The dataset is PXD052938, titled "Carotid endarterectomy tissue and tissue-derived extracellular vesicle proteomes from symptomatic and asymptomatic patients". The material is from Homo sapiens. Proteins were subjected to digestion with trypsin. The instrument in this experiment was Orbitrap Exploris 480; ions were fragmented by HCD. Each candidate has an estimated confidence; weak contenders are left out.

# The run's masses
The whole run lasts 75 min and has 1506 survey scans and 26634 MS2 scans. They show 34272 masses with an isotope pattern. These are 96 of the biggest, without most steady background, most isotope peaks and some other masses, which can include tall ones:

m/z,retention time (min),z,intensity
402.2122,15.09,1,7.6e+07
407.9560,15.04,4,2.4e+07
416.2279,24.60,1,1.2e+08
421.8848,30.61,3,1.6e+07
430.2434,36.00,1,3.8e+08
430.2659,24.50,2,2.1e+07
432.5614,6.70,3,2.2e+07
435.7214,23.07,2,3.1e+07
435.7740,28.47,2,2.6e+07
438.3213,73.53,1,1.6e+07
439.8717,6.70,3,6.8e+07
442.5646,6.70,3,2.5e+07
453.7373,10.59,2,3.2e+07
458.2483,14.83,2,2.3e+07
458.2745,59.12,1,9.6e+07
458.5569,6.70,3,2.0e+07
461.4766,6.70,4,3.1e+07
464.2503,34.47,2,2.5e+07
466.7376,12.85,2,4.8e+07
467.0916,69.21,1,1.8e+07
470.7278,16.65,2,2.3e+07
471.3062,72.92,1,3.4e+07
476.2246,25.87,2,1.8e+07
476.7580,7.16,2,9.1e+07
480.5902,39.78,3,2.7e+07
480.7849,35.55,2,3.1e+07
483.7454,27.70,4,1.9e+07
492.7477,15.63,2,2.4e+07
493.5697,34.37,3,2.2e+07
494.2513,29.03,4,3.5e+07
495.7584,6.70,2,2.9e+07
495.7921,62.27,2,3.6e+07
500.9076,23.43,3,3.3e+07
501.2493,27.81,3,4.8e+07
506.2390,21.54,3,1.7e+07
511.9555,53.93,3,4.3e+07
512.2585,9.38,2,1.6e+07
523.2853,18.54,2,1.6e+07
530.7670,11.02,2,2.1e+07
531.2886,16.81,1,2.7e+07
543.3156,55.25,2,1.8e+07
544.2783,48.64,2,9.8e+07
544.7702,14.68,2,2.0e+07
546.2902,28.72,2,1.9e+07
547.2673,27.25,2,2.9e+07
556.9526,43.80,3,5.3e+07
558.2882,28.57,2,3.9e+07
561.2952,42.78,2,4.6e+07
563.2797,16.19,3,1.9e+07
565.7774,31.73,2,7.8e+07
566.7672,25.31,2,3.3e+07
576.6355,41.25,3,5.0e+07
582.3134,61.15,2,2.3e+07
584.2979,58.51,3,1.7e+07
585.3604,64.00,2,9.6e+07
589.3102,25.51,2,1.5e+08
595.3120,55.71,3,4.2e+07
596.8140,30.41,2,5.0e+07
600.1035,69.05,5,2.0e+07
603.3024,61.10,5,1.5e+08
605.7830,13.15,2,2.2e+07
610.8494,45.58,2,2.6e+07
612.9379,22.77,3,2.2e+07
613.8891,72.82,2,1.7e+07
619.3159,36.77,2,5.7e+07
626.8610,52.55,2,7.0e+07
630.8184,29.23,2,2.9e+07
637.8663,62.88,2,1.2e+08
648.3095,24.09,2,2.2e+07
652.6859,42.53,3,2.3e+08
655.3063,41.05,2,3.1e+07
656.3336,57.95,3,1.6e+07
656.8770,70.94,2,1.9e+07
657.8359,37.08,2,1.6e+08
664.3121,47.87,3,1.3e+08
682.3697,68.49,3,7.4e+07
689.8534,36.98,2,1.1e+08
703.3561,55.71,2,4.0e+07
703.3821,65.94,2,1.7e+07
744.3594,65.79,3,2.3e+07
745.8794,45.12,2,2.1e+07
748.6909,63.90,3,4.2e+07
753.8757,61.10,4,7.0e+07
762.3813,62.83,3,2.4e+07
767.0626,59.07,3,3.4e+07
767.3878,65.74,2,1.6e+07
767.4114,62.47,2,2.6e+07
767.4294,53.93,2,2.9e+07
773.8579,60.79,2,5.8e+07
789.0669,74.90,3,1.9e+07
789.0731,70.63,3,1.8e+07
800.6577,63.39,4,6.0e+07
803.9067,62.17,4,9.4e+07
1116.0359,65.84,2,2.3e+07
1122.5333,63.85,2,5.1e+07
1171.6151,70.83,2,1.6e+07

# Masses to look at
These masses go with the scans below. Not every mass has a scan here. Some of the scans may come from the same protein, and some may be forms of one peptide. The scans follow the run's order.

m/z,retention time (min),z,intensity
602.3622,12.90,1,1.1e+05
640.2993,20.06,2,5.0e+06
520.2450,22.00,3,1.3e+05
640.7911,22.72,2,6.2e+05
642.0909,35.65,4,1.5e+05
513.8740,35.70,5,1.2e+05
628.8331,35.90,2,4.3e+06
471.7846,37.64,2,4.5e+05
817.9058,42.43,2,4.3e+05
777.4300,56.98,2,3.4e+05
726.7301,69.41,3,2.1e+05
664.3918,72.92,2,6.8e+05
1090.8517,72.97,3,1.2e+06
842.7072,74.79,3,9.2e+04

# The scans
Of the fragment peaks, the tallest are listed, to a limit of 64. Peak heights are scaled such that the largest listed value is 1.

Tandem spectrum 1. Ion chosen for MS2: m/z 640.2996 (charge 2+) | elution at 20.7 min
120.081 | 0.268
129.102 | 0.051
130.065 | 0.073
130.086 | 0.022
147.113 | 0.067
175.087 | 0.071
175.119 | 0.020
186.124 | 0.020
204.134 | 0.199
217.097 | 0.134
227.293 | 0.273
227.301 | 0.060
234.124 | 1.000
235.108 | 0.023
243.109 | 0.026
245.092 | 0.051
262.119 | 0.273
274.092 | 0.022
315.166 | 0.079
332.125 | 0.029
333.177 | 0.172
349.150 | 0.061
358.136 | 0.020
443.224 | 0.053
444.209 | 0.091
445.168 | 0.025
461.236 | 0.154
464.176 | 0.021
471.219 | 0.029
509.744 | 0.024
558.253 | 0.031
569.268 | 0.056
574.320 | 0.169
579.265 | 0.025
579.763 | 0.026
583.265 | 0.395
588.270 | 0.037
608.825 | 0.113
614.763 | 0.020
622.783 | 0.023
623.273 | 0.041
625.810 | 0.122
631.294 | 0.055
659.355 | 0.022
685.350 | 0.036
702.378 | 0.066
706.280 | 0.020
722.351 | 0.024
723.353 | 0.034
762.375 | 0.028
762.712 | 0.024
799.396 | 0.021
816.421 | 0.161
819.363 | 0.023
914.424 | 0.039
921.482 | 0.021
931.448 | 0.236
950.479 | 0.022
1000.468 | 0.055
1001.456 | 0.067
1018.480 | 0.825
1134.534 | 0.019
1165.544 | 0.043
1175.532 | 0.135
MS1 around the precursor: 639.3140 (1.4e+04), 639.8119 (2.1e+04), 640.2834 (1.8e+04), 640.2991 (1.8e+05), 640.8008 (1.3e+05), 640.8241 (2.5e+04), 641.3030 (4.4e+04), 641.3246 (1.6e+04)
Putative IDs:
  NFSDNQLQEGK: 99%
Source protein: Transgelin-2 (TAGLN2, P37802)
Peaks accounted for: 120.081 imm(F); 129.102 y1-H2O; 130.086 y1-NH3; 147.113 y1; 186.124 y2-H2O; 204.134 y2; 217.097 internal FS-H2O; 234.124 a2; 235.108 internal FS; 243.109 internal NQ; 245.092 b2-NH3; 262.119 b2; 315.166 y3-H2O; 332.125 b3-NH3; 333.177 y3; 349.150 b3; 358.136 internal DNQ; 443.224 y4-H2O; 444.209 y4-NH3; 445.168 internal SDNQ; 461.236 y4; 464.176 b4; 471.219 internal DNQL; 509.744 y9(2+); 574.320 y5; 631.294 parent-H2O(2+); 685.350 y6-NH3; 702.378 y6; 706.280 b6; 799.396 y7-NH3; 816.421 y7; 819.363 b7; 914.424 y8-NH3; 931.448 y8; 1000.468 y9-H2O; 1001.456 y9-NH3; 1018.480 y9; 1165.544 y10

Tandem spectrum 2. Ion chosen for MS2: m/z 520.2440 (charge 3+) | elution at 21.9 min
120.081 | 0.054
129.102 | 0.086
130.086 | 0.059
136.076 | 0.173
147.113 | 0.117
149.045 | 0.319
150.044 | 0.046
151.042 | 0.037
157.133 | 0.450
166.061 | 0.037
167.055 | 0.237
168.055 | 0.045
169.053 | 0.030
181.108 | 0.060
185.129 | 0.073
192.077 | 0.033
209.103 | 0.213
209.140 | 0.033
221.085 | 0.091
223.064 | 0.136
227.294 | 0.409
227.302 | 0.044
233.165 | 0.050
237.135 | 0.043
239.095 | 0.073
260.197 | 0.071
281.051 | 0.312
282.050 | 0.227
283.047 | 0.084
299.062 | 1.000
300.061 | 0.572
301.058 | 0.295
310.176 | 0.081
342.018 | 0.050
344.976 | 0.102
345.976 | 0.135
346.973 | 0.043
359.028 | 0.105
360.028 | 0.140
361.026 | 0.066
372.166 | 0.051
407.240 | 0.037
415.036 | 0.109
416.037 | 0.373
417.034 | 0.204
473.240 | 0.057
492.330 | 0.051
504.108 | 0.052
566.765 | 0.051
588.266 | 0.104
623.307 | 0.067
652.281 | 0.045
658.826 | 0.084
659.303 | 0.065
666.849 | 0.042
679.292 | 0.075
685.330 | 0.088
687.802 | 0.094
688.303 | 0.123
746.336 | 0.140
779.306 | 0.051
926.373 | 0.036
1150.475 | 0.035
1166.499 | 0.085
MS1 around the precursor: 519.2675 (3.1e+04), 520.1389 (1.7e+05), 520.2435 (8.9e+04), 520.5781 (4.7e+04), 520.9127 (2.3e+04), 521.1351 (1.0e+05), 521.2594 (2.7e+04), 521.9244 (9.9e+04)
Putative IDs:
  AIAHYEQSADYYK: 99%
Source protein: Alpha-soluble NSF attachment protein (NAPA, P54920) (or a close relative)
Peaks accounted for: 129.102 y1-H2O; 130.086 y1-NH3; 136.076 imm(Y); 147.113 y1; 157.133 a2; 185.129 b2; 310.176 y2; 372.166 internal AHY; 473.240 y3; 588.266 y4; 652.281 y10(2+); 659.303 y5; 679.292 y11-NH3(2+); 685.330 b6; 687.802 y11(2+); 688.303 y11(2+)+i; 746.336 y6; 1166.499 y9

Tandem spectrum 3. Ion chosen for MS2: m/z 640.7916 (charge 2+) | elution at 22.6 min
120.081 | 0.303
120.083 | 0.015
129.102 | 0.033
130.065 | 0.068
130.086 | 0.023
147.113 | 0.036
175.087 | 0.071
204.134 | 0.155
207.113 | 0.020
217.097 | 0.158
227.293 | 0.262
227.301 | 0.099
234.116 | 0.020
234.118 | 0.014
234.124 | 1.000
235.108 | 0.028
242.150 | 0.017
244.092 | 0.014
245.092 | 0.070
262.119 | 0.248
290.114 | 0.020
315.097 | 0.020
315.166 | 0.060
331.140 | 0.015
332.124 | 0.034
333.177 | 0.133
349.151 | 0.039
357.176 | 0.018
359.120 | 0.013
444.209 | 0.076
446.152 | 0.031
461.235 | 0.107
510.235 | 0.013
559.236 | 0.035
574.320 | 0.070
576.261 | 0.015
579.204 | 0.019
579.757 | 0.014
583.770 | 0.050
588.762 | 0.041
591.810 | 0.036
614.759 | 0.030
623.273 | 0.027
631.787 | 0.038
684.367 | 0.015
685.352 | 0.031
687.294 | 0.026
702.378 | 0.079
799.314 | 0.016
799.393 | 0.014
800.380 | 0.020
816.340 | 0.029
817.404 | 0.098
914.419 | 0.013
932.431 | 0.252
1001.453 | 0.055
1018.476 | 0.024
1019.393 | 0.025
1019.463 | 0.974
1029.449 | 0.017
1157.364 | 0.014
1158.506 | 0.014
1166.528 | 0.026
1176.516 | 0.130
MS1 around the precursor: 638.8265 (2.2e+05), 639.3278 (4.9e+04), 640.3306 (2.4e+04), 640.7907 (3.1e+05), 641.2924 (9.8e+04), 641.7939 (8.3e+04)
Relative to scan 1, this peptide measures about 0.98 Da heavier. Recurring here: that scan's b2, b3, y1, y2, y3, y4, y5 and y6. Moved by the same mass, divided by the ion's charge: scan 1's y7 to 817.404, y8 to 932.431, y9 to 1019.463, y9(2+) to 510.235, y10 to 1166.528.
Putative IDs:
  NFSDN[+0.9840]QLQEGK: 99%
Source protein: Transgelin-2 (TAGLN2, P37802)
Peaks accounted for: 120.081 imm(F); 129.102 y1-H2O; 130.086 y1-NH3; 147.113 y1; 204.134 y2; 207.113 internal FS-CO; 217.097 internal FS-H2O; 234.124 a2; 235.108 internal FS; 242.150 internal QL; 244.092 internal N[+0.9840]Q; 245.092 b2-NH3; 262.119 b2; 315.166 y3-H2O; 331.140 b3-H2O; 332.124 b3-NH3; 333.177 y3; 349.151 b3; 357.176 internal N[+0.9840]QL; 359.120 internal DN[+0.9840]Q; 444.209 y4-NH3; 446.152 internal SDN[+0.9840]Q; 461.235 y4; 510.235 y9(2+); 574.320 y5; 579.204 b5; 583.770 y10(2+); 631.787 parent-H2O(2+); 684.367 y6-H2O; 685.352 y6-NH3; 702.378 y6; 799.393 y7-H2O; 800.380 y7-NH3; 817.404 y7; 914.419 y8-H2O; 932.431 y8; 1001.453 y9-H2O; 1019.463 y9; 1166.528 y10

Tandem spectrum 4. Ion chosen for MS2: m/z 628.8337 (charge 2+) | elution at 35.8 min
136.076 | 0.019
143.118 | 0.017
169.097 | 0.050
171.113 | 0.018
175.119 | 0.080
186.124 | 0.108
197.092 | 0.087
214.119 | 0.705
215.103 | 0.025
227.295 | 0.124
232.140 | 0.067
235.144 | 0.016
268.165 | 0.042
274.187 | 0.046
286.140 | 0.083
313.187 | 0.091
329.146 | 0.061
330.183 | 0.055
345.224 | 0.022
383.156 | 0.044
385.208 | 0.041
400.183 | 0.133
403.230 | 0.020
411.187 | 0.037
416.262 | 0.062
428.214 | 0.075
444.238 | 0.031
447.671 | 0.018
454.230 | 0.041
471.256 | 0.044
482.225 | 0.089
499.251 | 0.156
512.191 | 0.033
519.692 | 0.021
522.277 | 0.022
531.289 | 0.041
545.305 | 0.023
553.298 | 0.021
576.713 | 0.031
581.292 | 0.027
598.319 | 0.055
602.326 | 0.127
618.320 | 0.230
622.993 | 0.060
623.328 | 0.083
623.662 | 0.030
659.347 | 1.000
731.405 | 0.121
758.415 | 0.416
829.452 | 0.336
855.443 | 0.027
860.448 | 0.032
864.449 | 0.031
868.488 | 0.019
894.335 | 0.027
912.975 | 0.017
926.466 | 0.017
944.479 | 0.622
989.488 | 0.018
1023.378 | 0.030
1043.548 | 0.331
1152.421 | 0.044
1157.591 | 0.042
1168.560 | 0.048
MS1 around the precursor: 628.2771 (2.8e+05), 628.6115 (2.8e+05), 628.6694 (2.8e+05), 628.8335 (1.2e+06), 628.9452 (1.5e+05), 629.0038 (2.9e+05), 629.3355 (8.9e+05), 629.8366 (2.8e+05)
Putative IDs:
  VNVDAVGGEALGR: 99%
Source protein: Hemoglobin subunit delta (HBD, P02042) (or a close relative)
Peaks accounted for: 143.118 internal AV-CO; 171.113 internal AV; 175.119 y1; 186.124 a2; 197.092 b2-NH3; 214.119 b2; 215.103 internal VD; 232.140 y2; 286.140 internal VDA; 313.187 b3; 329.146 internal NVD; 345.224 y3; 385.208 internal VDAV; 400.183 internal NVDA; 411.187 b4-NH3; 416.262 y4; 428.214 b4; 471.256 a5; 482.225 b5-NH3; 499.251 b5; 522.277 y11(2+); 545.305 y5; 581.292 b6-NH3; 598.319 b6; 602.326 y6; 659.347 y7; 758.415 y8; 829.452 y9; 926.466 y10-H2O; 944.479 y10; 1043.548 y11; 1157.591 y12

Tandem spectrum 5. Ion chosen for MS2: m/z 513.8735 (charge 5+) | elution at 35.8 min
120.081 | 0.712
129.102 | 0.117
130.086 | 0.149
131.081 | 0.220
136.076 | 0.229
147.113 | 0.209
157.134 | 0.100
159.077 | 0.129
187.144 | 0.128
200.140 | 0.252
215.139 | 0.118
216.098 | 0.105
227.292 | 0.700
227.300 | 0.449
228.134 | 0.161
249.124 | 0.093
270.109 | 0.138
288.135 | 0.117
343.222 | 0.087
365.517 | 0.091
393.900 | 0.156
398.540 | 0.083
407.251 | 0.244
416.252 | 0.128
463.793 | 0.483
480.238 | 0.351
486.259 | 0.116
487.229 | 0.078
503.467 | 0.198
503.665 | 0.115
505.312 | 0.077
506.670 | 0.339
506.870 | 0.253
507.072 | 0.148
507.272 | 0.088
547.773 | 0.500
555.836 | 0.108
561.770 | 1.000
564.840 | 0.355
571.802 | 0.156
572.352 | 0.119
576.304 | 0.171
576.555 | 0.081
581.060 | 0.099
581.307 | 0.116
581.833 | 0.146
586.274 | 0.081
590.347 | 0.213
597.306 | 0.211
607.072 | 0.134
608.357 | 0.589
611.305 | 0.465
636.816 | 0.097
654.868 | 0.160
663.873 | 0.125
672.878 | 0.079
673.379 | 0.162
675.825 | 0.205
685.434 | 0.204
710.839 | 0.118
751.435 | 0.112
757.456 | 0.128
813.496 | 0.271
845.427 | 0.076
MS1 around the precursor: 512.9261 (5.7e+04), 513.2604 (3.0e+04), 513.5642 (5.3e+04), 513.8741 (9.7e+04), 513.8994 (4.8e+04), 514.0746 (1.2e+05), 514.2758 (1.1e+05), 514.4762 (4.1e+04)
Putative IDs:
  NLEHLTHGGYVESTTLQIRPATK: 99%
Source protein: Synaptopodin-2 (SYNPO2, Q9UMS6)
Peaks accounted for: 129.102 y1-H2O; 130.086 y1-NH3; 136.076 imm(Y); 147.113 y1; 187.144 internal LT-CO; 200.140 a2; 215.139 internal LT; 228.134 b2; 343.222 y6(2+); 407.251 y7(2+); 416.252 y4; 463.793 y8(2+); 480.238 b9(2+); 505.312 y9-H2O(2+); 555.836 y10-H2O(2+); 561.770 b10(2+); 564.840 y10(2+); 572.352 y5; 608.357 y11(2+); 611.305 b11(2+); 663.873 y12-H2O(2+); 672.878 y12(2+); 675.825 b12(2+); 685.434 y6; 813.496 y7; 845.427 b7

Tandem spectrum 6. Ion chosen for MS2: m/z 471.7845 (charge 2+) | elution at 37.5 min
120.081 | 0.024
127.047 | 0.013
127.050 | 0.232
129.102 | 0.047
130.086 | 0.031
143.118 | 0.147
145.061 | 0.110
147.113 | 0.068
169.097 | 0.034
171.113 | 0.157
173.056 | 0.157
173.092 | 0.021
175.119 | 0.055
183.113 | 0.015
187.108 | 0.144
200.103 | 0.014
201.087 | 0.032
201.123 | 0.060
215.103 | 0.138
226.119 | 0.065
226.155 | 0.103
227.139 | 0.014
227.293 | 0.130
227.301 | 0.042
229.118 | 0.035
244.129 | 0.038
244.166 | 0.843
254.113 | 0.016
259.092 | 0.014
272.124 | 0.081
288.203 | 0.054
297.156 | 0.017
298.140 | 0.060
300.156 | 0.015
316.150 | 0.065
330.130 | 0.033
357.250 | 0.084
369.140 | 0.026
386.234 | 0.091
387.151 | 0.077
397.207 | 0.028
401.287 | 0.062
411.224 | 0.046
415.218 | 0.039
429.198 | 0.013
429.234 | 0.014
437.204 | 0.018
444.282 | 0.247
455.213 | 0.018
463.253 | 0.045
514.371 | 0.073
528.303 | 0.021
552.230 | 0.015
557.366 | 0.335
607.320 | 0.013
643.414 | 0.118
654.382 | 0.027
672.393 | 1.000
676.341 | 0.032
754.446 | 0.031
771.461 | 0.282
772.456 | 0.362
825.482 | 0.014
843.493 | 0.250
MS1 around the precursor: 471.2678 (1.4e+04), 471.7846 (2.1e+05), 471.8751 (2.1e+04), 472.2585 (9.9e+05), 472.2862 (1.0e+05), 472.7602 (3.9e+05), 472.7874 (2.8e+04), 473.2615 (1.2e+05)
Putative IDs:
  VAEELILR: 99%
Source protein: Synaptopodin-2 (SYNPO2, Q9UMS6)
Peaks accounted for: 143.118 a2; 171.113 b2; 175.119 y1; 288.203 y2; 300.156 b3; 330.130 internal AEE; 401.287 y3; 429.198 b4; 514.371 y4; 643.414 y5; 754.446 y6-H2O; 772.456 y6; 825.482 y7-H2O; 843.493 y7
Apparently also in the isolation window: GDVDISLPK (2+), giving 147.113 y1; 173.056 b2; 244.166 y2; 272.124 b3; 357.250 y3; 387.151 b4; 444.282 y4; 557.366 y5; 672.393 y6; 771.461 y7

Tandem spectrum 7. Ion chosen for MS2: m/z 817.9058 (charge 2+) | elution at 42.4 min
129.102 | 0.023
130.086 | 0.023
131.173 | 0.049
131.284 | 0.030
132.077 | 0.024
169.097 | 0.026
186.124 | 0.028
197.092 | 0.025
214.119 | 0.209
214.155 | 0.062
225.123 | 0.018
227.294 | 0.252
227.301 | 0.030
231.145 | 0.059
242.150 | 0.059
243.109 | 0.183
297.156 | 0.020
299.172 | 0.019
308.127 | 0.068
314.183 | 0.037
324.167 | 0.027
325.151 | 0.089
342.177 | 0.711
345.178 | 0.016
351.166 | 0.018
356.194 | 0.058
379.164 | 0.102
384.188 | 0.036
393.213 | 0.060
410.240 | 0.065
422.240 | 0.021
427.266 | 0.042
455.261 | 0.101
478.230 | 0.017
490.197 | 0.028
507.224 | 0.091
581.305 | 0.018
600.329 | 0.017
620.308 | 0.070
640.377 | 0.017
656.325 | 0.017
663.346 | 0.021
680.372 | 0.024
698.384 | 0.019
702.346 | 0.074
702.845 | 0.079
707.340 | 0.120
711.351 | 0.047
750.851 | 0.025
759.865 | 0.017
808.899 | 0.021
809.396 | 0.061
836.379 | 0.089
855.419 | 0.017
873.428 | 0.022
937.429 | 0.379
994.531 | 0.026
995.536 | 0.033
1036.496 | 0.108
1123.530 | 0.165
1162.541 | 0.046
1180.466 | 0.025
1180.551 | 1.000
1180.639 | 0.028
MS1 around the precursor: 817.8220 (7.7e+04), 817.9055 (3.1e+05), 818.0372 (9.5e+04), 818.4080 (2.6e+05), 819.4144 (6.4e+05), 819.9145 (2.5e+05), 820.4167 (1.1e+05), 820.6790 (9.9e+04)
Putative IDs:
  VNQIGSVTESLQ[+0.9840]AC[+57.0215]K: 65%
  VNQIGSVTESIQ[+0.9840]AC[+57.0215]K: 5%
The sequence fits with Ile and with Leu.
Source protein: Alpha-enolase (ENO1, P06733) (or a close relative), if the peptide is right
Fragments explained for the first candidate: 129.102 y1-H2O; 130.086 y1-NH3; 186.124 a2; 197.092 b2-NH3; 214.119 b2; 214.155 internal QI-CO; 242.150 internal QI; 243.109 internal NQ; 299.172 internal QIG; 314.183 a3; 324.167 b3-H2O; 325.151 b3-NH3; 342.177 b3; 345.178 internal GSVT; 356.194 internal NQI; 427.266 a4; 455.261 b4; 490.197 y4-NH3; 507.224 y4; 581.305 b6-H2O; 620.308 y5; 680.372 b7-H2O; 698.384 b7; 702.346 y13-H2O(2+); 702.845 y13-H2O(2+)+i; 707.340 y6; 711.351 y13(2+); 759.865 y14-NH3(2+); 808.899 parent-H2O(2+); 809.396 parent-NH3(2+); 836.379 y7; 937.429 y8; 1036.496 y9; 1123.530 y10; 1162.541 y11-H2O; 1180.551 y11

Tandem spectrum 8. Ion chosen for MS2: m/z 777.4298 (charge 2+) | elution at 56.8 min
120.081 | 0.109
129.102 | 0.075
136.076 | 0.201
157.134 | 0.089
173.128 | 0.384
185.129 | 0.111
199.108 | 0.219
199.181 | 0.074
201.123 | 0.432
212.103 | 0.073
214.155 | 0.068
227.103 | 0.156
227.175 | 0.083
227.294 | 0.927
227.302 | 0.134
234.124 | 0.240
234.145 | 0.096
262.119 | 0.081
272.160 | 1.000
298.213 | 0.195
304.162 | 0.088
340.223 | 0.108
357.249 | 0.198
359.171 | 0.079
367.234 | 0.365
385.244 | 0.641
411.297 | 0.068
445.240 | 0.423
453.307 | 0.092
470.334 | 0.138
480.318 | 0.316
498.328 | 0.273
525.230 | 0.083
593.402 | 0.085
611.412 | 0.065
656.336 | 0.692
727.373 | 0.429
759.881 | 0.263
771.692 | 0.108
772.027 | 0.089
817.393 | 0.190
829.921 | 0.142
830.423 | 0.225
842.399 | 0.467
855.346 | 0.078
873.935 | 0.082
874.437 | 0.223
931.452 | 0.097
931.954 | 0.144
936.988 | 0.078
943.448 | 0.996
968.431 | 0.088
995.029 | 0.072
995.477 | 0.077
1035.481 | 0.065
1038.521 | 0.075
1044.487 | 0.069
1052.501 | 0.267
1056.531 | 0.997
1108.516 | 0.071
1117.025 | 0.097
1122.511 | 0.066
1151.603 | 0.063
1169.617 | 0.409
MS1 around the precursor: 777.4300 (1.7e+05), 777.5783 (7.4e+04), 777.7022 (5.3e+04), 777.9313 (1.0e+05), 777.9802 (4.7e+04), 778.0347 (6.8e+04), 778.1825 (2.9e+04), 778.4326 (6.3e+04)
Putative IDs:
  SIALLLTDAPNPNSK: 99%
Source protein: Synaptopodin-2 (SYNPO2, Q9UMS6)
Peaks accounted for: 129.102 y1-H2O; 157.134 internal IA-CO; 173.128 a2; 185.129 internal IA; 199.181 internal LL-CO; 201.123 b2; 212.103 internal PN; 227.175 internal LL; 234.145 y2; 272.160 b3; 298.213 internal IAL; 357.249 a4; 367.234 b4-H2O; 385.244 b4; 411.297 internal IALL; 445.240 y4; 470.334 a5; 480.318 b5-H2O; 498.328 b5; 593.402 b6-H2O; 611.412 b6; 656.336 y6; 727.373 y7; 842.399 y8; 943.448 y9; 1038.521 y10-H2O; 1056.531 y10; 1151.603 y11-H2O; 1169.617 y11

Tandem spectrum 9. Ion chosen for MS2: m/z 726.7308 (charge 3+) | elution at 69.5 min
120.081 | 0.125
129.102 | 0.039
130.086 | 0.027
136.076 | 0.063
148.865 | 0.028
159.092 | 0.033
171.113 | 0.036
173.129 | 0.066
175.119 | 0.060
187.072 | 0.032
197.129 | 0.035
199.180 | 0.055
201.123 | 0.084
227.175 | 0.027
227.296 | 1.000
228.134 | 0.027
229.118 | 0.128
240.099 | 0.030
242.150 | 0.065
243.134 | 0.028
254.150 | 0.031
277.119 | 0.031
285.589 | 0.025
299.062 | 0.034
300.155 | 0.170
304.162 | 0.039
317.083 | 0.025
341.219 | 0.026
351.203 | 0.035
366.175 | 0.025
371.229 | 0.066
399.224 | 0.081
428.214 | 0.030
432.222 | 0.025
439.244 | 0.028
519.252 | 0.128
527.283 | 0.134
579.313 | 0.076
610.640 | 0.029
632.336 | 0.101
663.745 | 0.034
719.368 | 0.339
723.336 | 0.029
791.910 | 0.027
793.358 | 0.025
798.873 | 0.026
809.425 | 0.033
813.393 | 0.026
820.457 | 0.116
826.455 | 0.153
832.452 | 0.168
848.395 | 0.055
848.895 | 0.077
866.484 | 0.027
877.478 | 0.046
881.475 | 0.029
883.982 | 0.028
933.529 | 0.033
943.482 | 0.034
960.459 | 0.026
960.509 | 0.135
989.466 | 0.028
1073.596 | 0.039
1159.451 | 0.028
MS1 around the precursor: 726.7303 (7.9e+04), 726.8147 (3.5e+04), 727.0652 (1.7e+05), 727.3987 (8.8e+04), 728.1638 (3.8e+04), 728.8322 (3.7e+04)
Putative IDs:
  VEAVQPGPVVELQLSLSQER: 99%
Source protein: Synaptopodin-2 (SYNPO2, Q9UMS6)
Peaks accounted for: 171.113 internal AV; 175.119 y1; 197.129 internal PV; 201.123 a2; 228.134 internal VQ; 229.118 b2; 242.150 internal LQ; 243.134 internal EL; 254.150 internal GPV; 300.155 b3; 304.162 y2; 351.203 internal PGPV; 371.229 a4; 399.224 b4; 428.214 internal EAVQ; 432.222 y3; 519.252 y4; 527.283 b5; 579.313 internal PGPVVE; 632.336 y5; 719.368 y6; 826.455 y15(2+); 832.452 y7; 877.478 b9; 881.475 y16-H2O(2+); 943.482 y8-NH3; 960.509 y8; 1073.596 y9

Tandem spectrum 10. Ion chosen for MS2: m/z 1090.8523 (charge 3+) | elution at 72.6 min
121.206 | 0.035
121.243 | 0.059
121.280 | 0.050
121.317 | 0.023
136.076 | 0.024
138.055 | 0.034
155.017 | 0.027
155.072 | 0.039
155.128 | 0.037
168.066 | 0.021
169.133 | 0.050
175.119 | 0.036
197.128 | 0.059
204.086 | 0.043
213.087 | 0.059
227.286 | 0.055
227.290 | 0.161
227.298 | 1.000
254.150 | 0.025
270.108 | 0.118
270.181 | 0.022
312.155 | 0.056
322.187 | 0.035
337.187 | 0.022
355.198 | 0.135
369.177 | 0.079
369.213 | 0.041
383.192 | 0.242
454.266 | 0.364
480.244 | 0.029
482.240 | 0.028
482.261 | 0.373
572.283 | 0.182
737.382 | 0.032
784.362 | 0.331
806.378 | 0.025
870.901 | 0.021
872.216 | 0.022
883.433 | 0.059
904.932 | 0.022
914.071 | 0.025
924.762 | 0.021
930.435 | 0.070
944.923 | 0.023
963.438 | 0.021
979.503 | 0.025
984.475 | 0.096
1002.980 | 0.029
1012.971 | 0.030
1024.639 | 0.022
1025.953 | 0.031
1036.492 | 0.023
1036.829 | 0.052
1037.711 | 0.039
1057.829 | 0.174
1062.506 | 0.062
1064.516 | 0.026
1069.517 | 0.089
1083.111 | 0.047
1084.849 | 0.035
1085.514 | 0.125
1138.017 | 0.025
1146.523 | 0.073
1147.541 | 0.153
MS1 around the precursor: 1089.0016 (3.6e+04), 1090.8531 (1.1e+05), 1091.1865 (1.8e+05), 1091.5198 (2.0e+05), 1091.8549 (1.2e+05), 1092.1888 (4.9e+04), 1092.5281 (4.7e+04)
Putative IDs:
  VPDGLPSALEQLYM[+15.9949]EHNNVYTVPDSYFR: 99%
Source protein: Fibromodulin (FMOD, Q06828)
Peaks accounted for: 136.076 imm(Y); 169.133 a2; 175.119 y1; 197.128 b2; 270.108 internal PDG; 312.155 b3; 322.187 y2; 355.198 internal GLPS; 369.177 b4; 369.213 internal LPSA; 383.192 internal PDGL; 454.266 a5; 480.244 internal PDGLP; 482.261 b5; 572.283 y4; 737.382 b8; 784.362 y6; 806.378 y13(2+); 870.901 y14(2+); 883.433 y7; 979.503 b10; 984.475 y8; 1012.971 b18(2+); 1025.953 y16(2+); 1057.829 y27(3+); 1062.506 b19(2+); 1069.517 parent-CH4SO(3+); 1084.849 parent-H2O(3+); 1138.017 y18-NH3(2+); 1146.523 y18(2+); 1147.541 y9

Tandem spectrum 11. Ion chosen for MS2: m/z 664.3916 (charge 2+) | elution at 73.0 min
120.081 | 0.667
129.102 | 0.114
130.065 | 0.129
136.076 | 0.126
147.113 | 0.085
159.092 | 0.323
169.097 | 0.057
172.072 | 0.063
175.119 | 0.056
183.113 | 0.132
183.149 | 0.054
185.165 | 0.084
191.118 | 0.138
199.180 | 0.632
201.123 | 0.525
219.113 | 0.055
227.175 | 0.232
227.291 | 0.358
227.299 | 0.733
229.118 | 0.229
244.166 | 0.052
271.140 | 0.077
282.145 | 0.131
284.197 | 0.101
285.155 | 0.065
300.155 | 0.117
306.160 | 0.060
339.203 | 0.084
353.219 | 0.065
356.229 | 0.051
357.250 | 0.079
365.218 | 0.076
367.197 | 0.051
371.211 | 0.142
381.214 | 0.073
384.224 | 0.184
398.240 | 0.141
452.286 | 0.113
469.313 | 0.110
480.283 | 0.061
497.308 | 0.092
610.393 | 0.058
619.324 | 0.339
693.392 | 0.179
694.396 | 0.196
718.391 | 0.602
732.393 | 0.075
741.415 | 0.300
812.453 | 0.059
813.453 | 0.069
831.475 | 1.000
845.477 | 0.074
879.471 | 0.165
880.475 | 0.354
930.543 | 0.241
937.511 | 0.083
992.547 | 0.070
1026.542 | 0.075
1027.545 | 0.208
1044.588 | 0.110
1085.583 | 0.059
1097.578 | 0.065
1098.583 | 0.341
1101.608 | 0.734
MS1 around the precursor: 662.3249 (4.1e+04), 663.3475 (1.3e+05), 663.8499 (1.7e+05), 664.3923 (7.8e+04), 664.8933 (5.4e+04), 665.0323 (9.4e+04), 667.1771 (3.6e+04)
Putative IDs: no reliable match

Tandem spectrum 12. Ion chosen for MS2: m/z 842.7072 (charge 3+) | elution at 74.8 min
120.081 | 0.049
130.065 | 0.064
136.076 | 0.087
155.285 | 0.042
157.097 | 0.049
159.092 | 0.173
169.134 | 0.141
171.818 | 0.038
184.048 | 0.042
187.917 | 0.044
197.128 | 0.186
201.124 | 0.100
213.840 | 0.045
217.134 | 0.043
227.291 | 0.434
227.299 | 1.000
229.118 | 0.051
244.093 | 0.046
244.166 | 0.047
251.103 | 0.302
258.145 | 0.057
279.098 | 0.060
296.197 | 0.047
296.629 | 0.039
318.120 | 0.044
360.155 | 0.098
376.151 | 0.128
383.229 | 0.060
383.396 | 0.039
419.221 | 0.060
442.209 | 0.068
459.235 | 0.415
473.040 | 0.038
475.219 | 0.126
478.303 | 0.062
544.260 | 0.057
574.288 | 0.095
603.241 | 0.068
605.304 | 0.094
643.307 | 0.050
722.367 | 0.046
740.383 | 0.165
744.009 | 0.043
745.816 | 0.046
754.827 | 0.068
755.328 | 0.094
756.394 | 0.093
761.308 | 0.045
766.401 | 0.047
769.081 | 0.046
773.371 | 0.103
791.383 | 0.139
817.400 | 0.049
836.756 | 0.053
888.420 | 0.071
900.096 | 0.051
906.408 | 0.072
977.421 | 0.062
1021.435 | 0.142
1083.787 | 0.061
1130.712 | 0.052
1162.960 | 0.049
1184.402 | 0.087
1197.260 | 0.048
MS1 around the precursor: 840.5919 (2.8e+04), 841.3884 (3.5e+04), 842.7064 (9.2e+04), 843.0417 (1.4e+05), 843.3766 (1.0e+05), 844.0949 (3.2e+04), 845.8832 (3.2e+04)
Putative IDs:
  DYPVVSIEDPFDQDDWGAW[+15.9949]QK: 35%
Source protein: Alpha-enolase (ENO1, P06733), if the peptide is right
Peaks accounted for: 120.081 imm(F); 136.076 imm(Y); 159.092 imm(W); 251.103 a2; 258.145 y2-NH3; 279.098 b2; 296.197 internal PVV; 360.155 internal DPF; 376.151 b3; 383.229 internal PVVS; 459.235 y3-H2O; 475.219 b4; 574.288 b5; 603.241 internal PFDQD; 605.304 y5; 643.307 b6-H2O; 745.816 y12-H2O(2+); 754.827 y12(2+); 755.328 y12(2+)+i; 756.394 b7-H2O; 791.383 y6; 906.408 y7; 1021.435 y8

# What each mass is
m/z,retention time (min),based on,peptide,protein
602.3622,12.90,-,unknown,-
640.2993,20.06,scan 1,NFSDNQLQEGK,TAGLN2
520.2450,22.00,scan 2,AIAHYEQSADYYK,NAPA (or a close relative)
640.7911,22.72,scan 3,NFSDN[+0.9840]QLQEGK,TAGLN2
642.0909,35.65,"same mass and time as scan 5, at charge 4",NLEHLTHGGYVESTTLQIRPATK,SYNPO2
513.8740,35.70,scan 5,NLEHLTHGGYVESTTLQIRPATK,SYNPO2
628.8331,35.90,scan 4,VNVDAVGGEALGR,HBD (or a close relative)
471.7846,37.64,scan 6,VAEELILR,SYNPO2
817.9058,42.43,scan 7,VNQIGSVTESLQ[+0.9840]AC[+57.0215]K (uncertain),"ENO1 (or a close relative), if the peptide is right"
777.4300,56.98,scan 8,SIALLLTDAPNPNSK,SYNPO2
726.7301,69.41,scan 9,VEAVQPGPVVELQLSLSQER,SYNPO2
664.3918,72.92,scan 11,unknown,-
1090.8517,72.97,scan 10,VPDGLPSALEQLYM[+15.9949]EHNNVYTVPDSYFR,FMOD
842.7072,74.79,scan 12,DYPVVSIEDPFDQDDWGAW[+15.9949]QK (only a guess),"ENO1, if the peptide is right"

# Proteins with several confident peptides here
- Scans 5, 6, 8 and 9: 4 peptides of Synaptopodin-2 (SYNPO2, Q9UMS6). These scans cover residues 103-125, 178-185, 188-207 and 378-392 of its 1093 residues.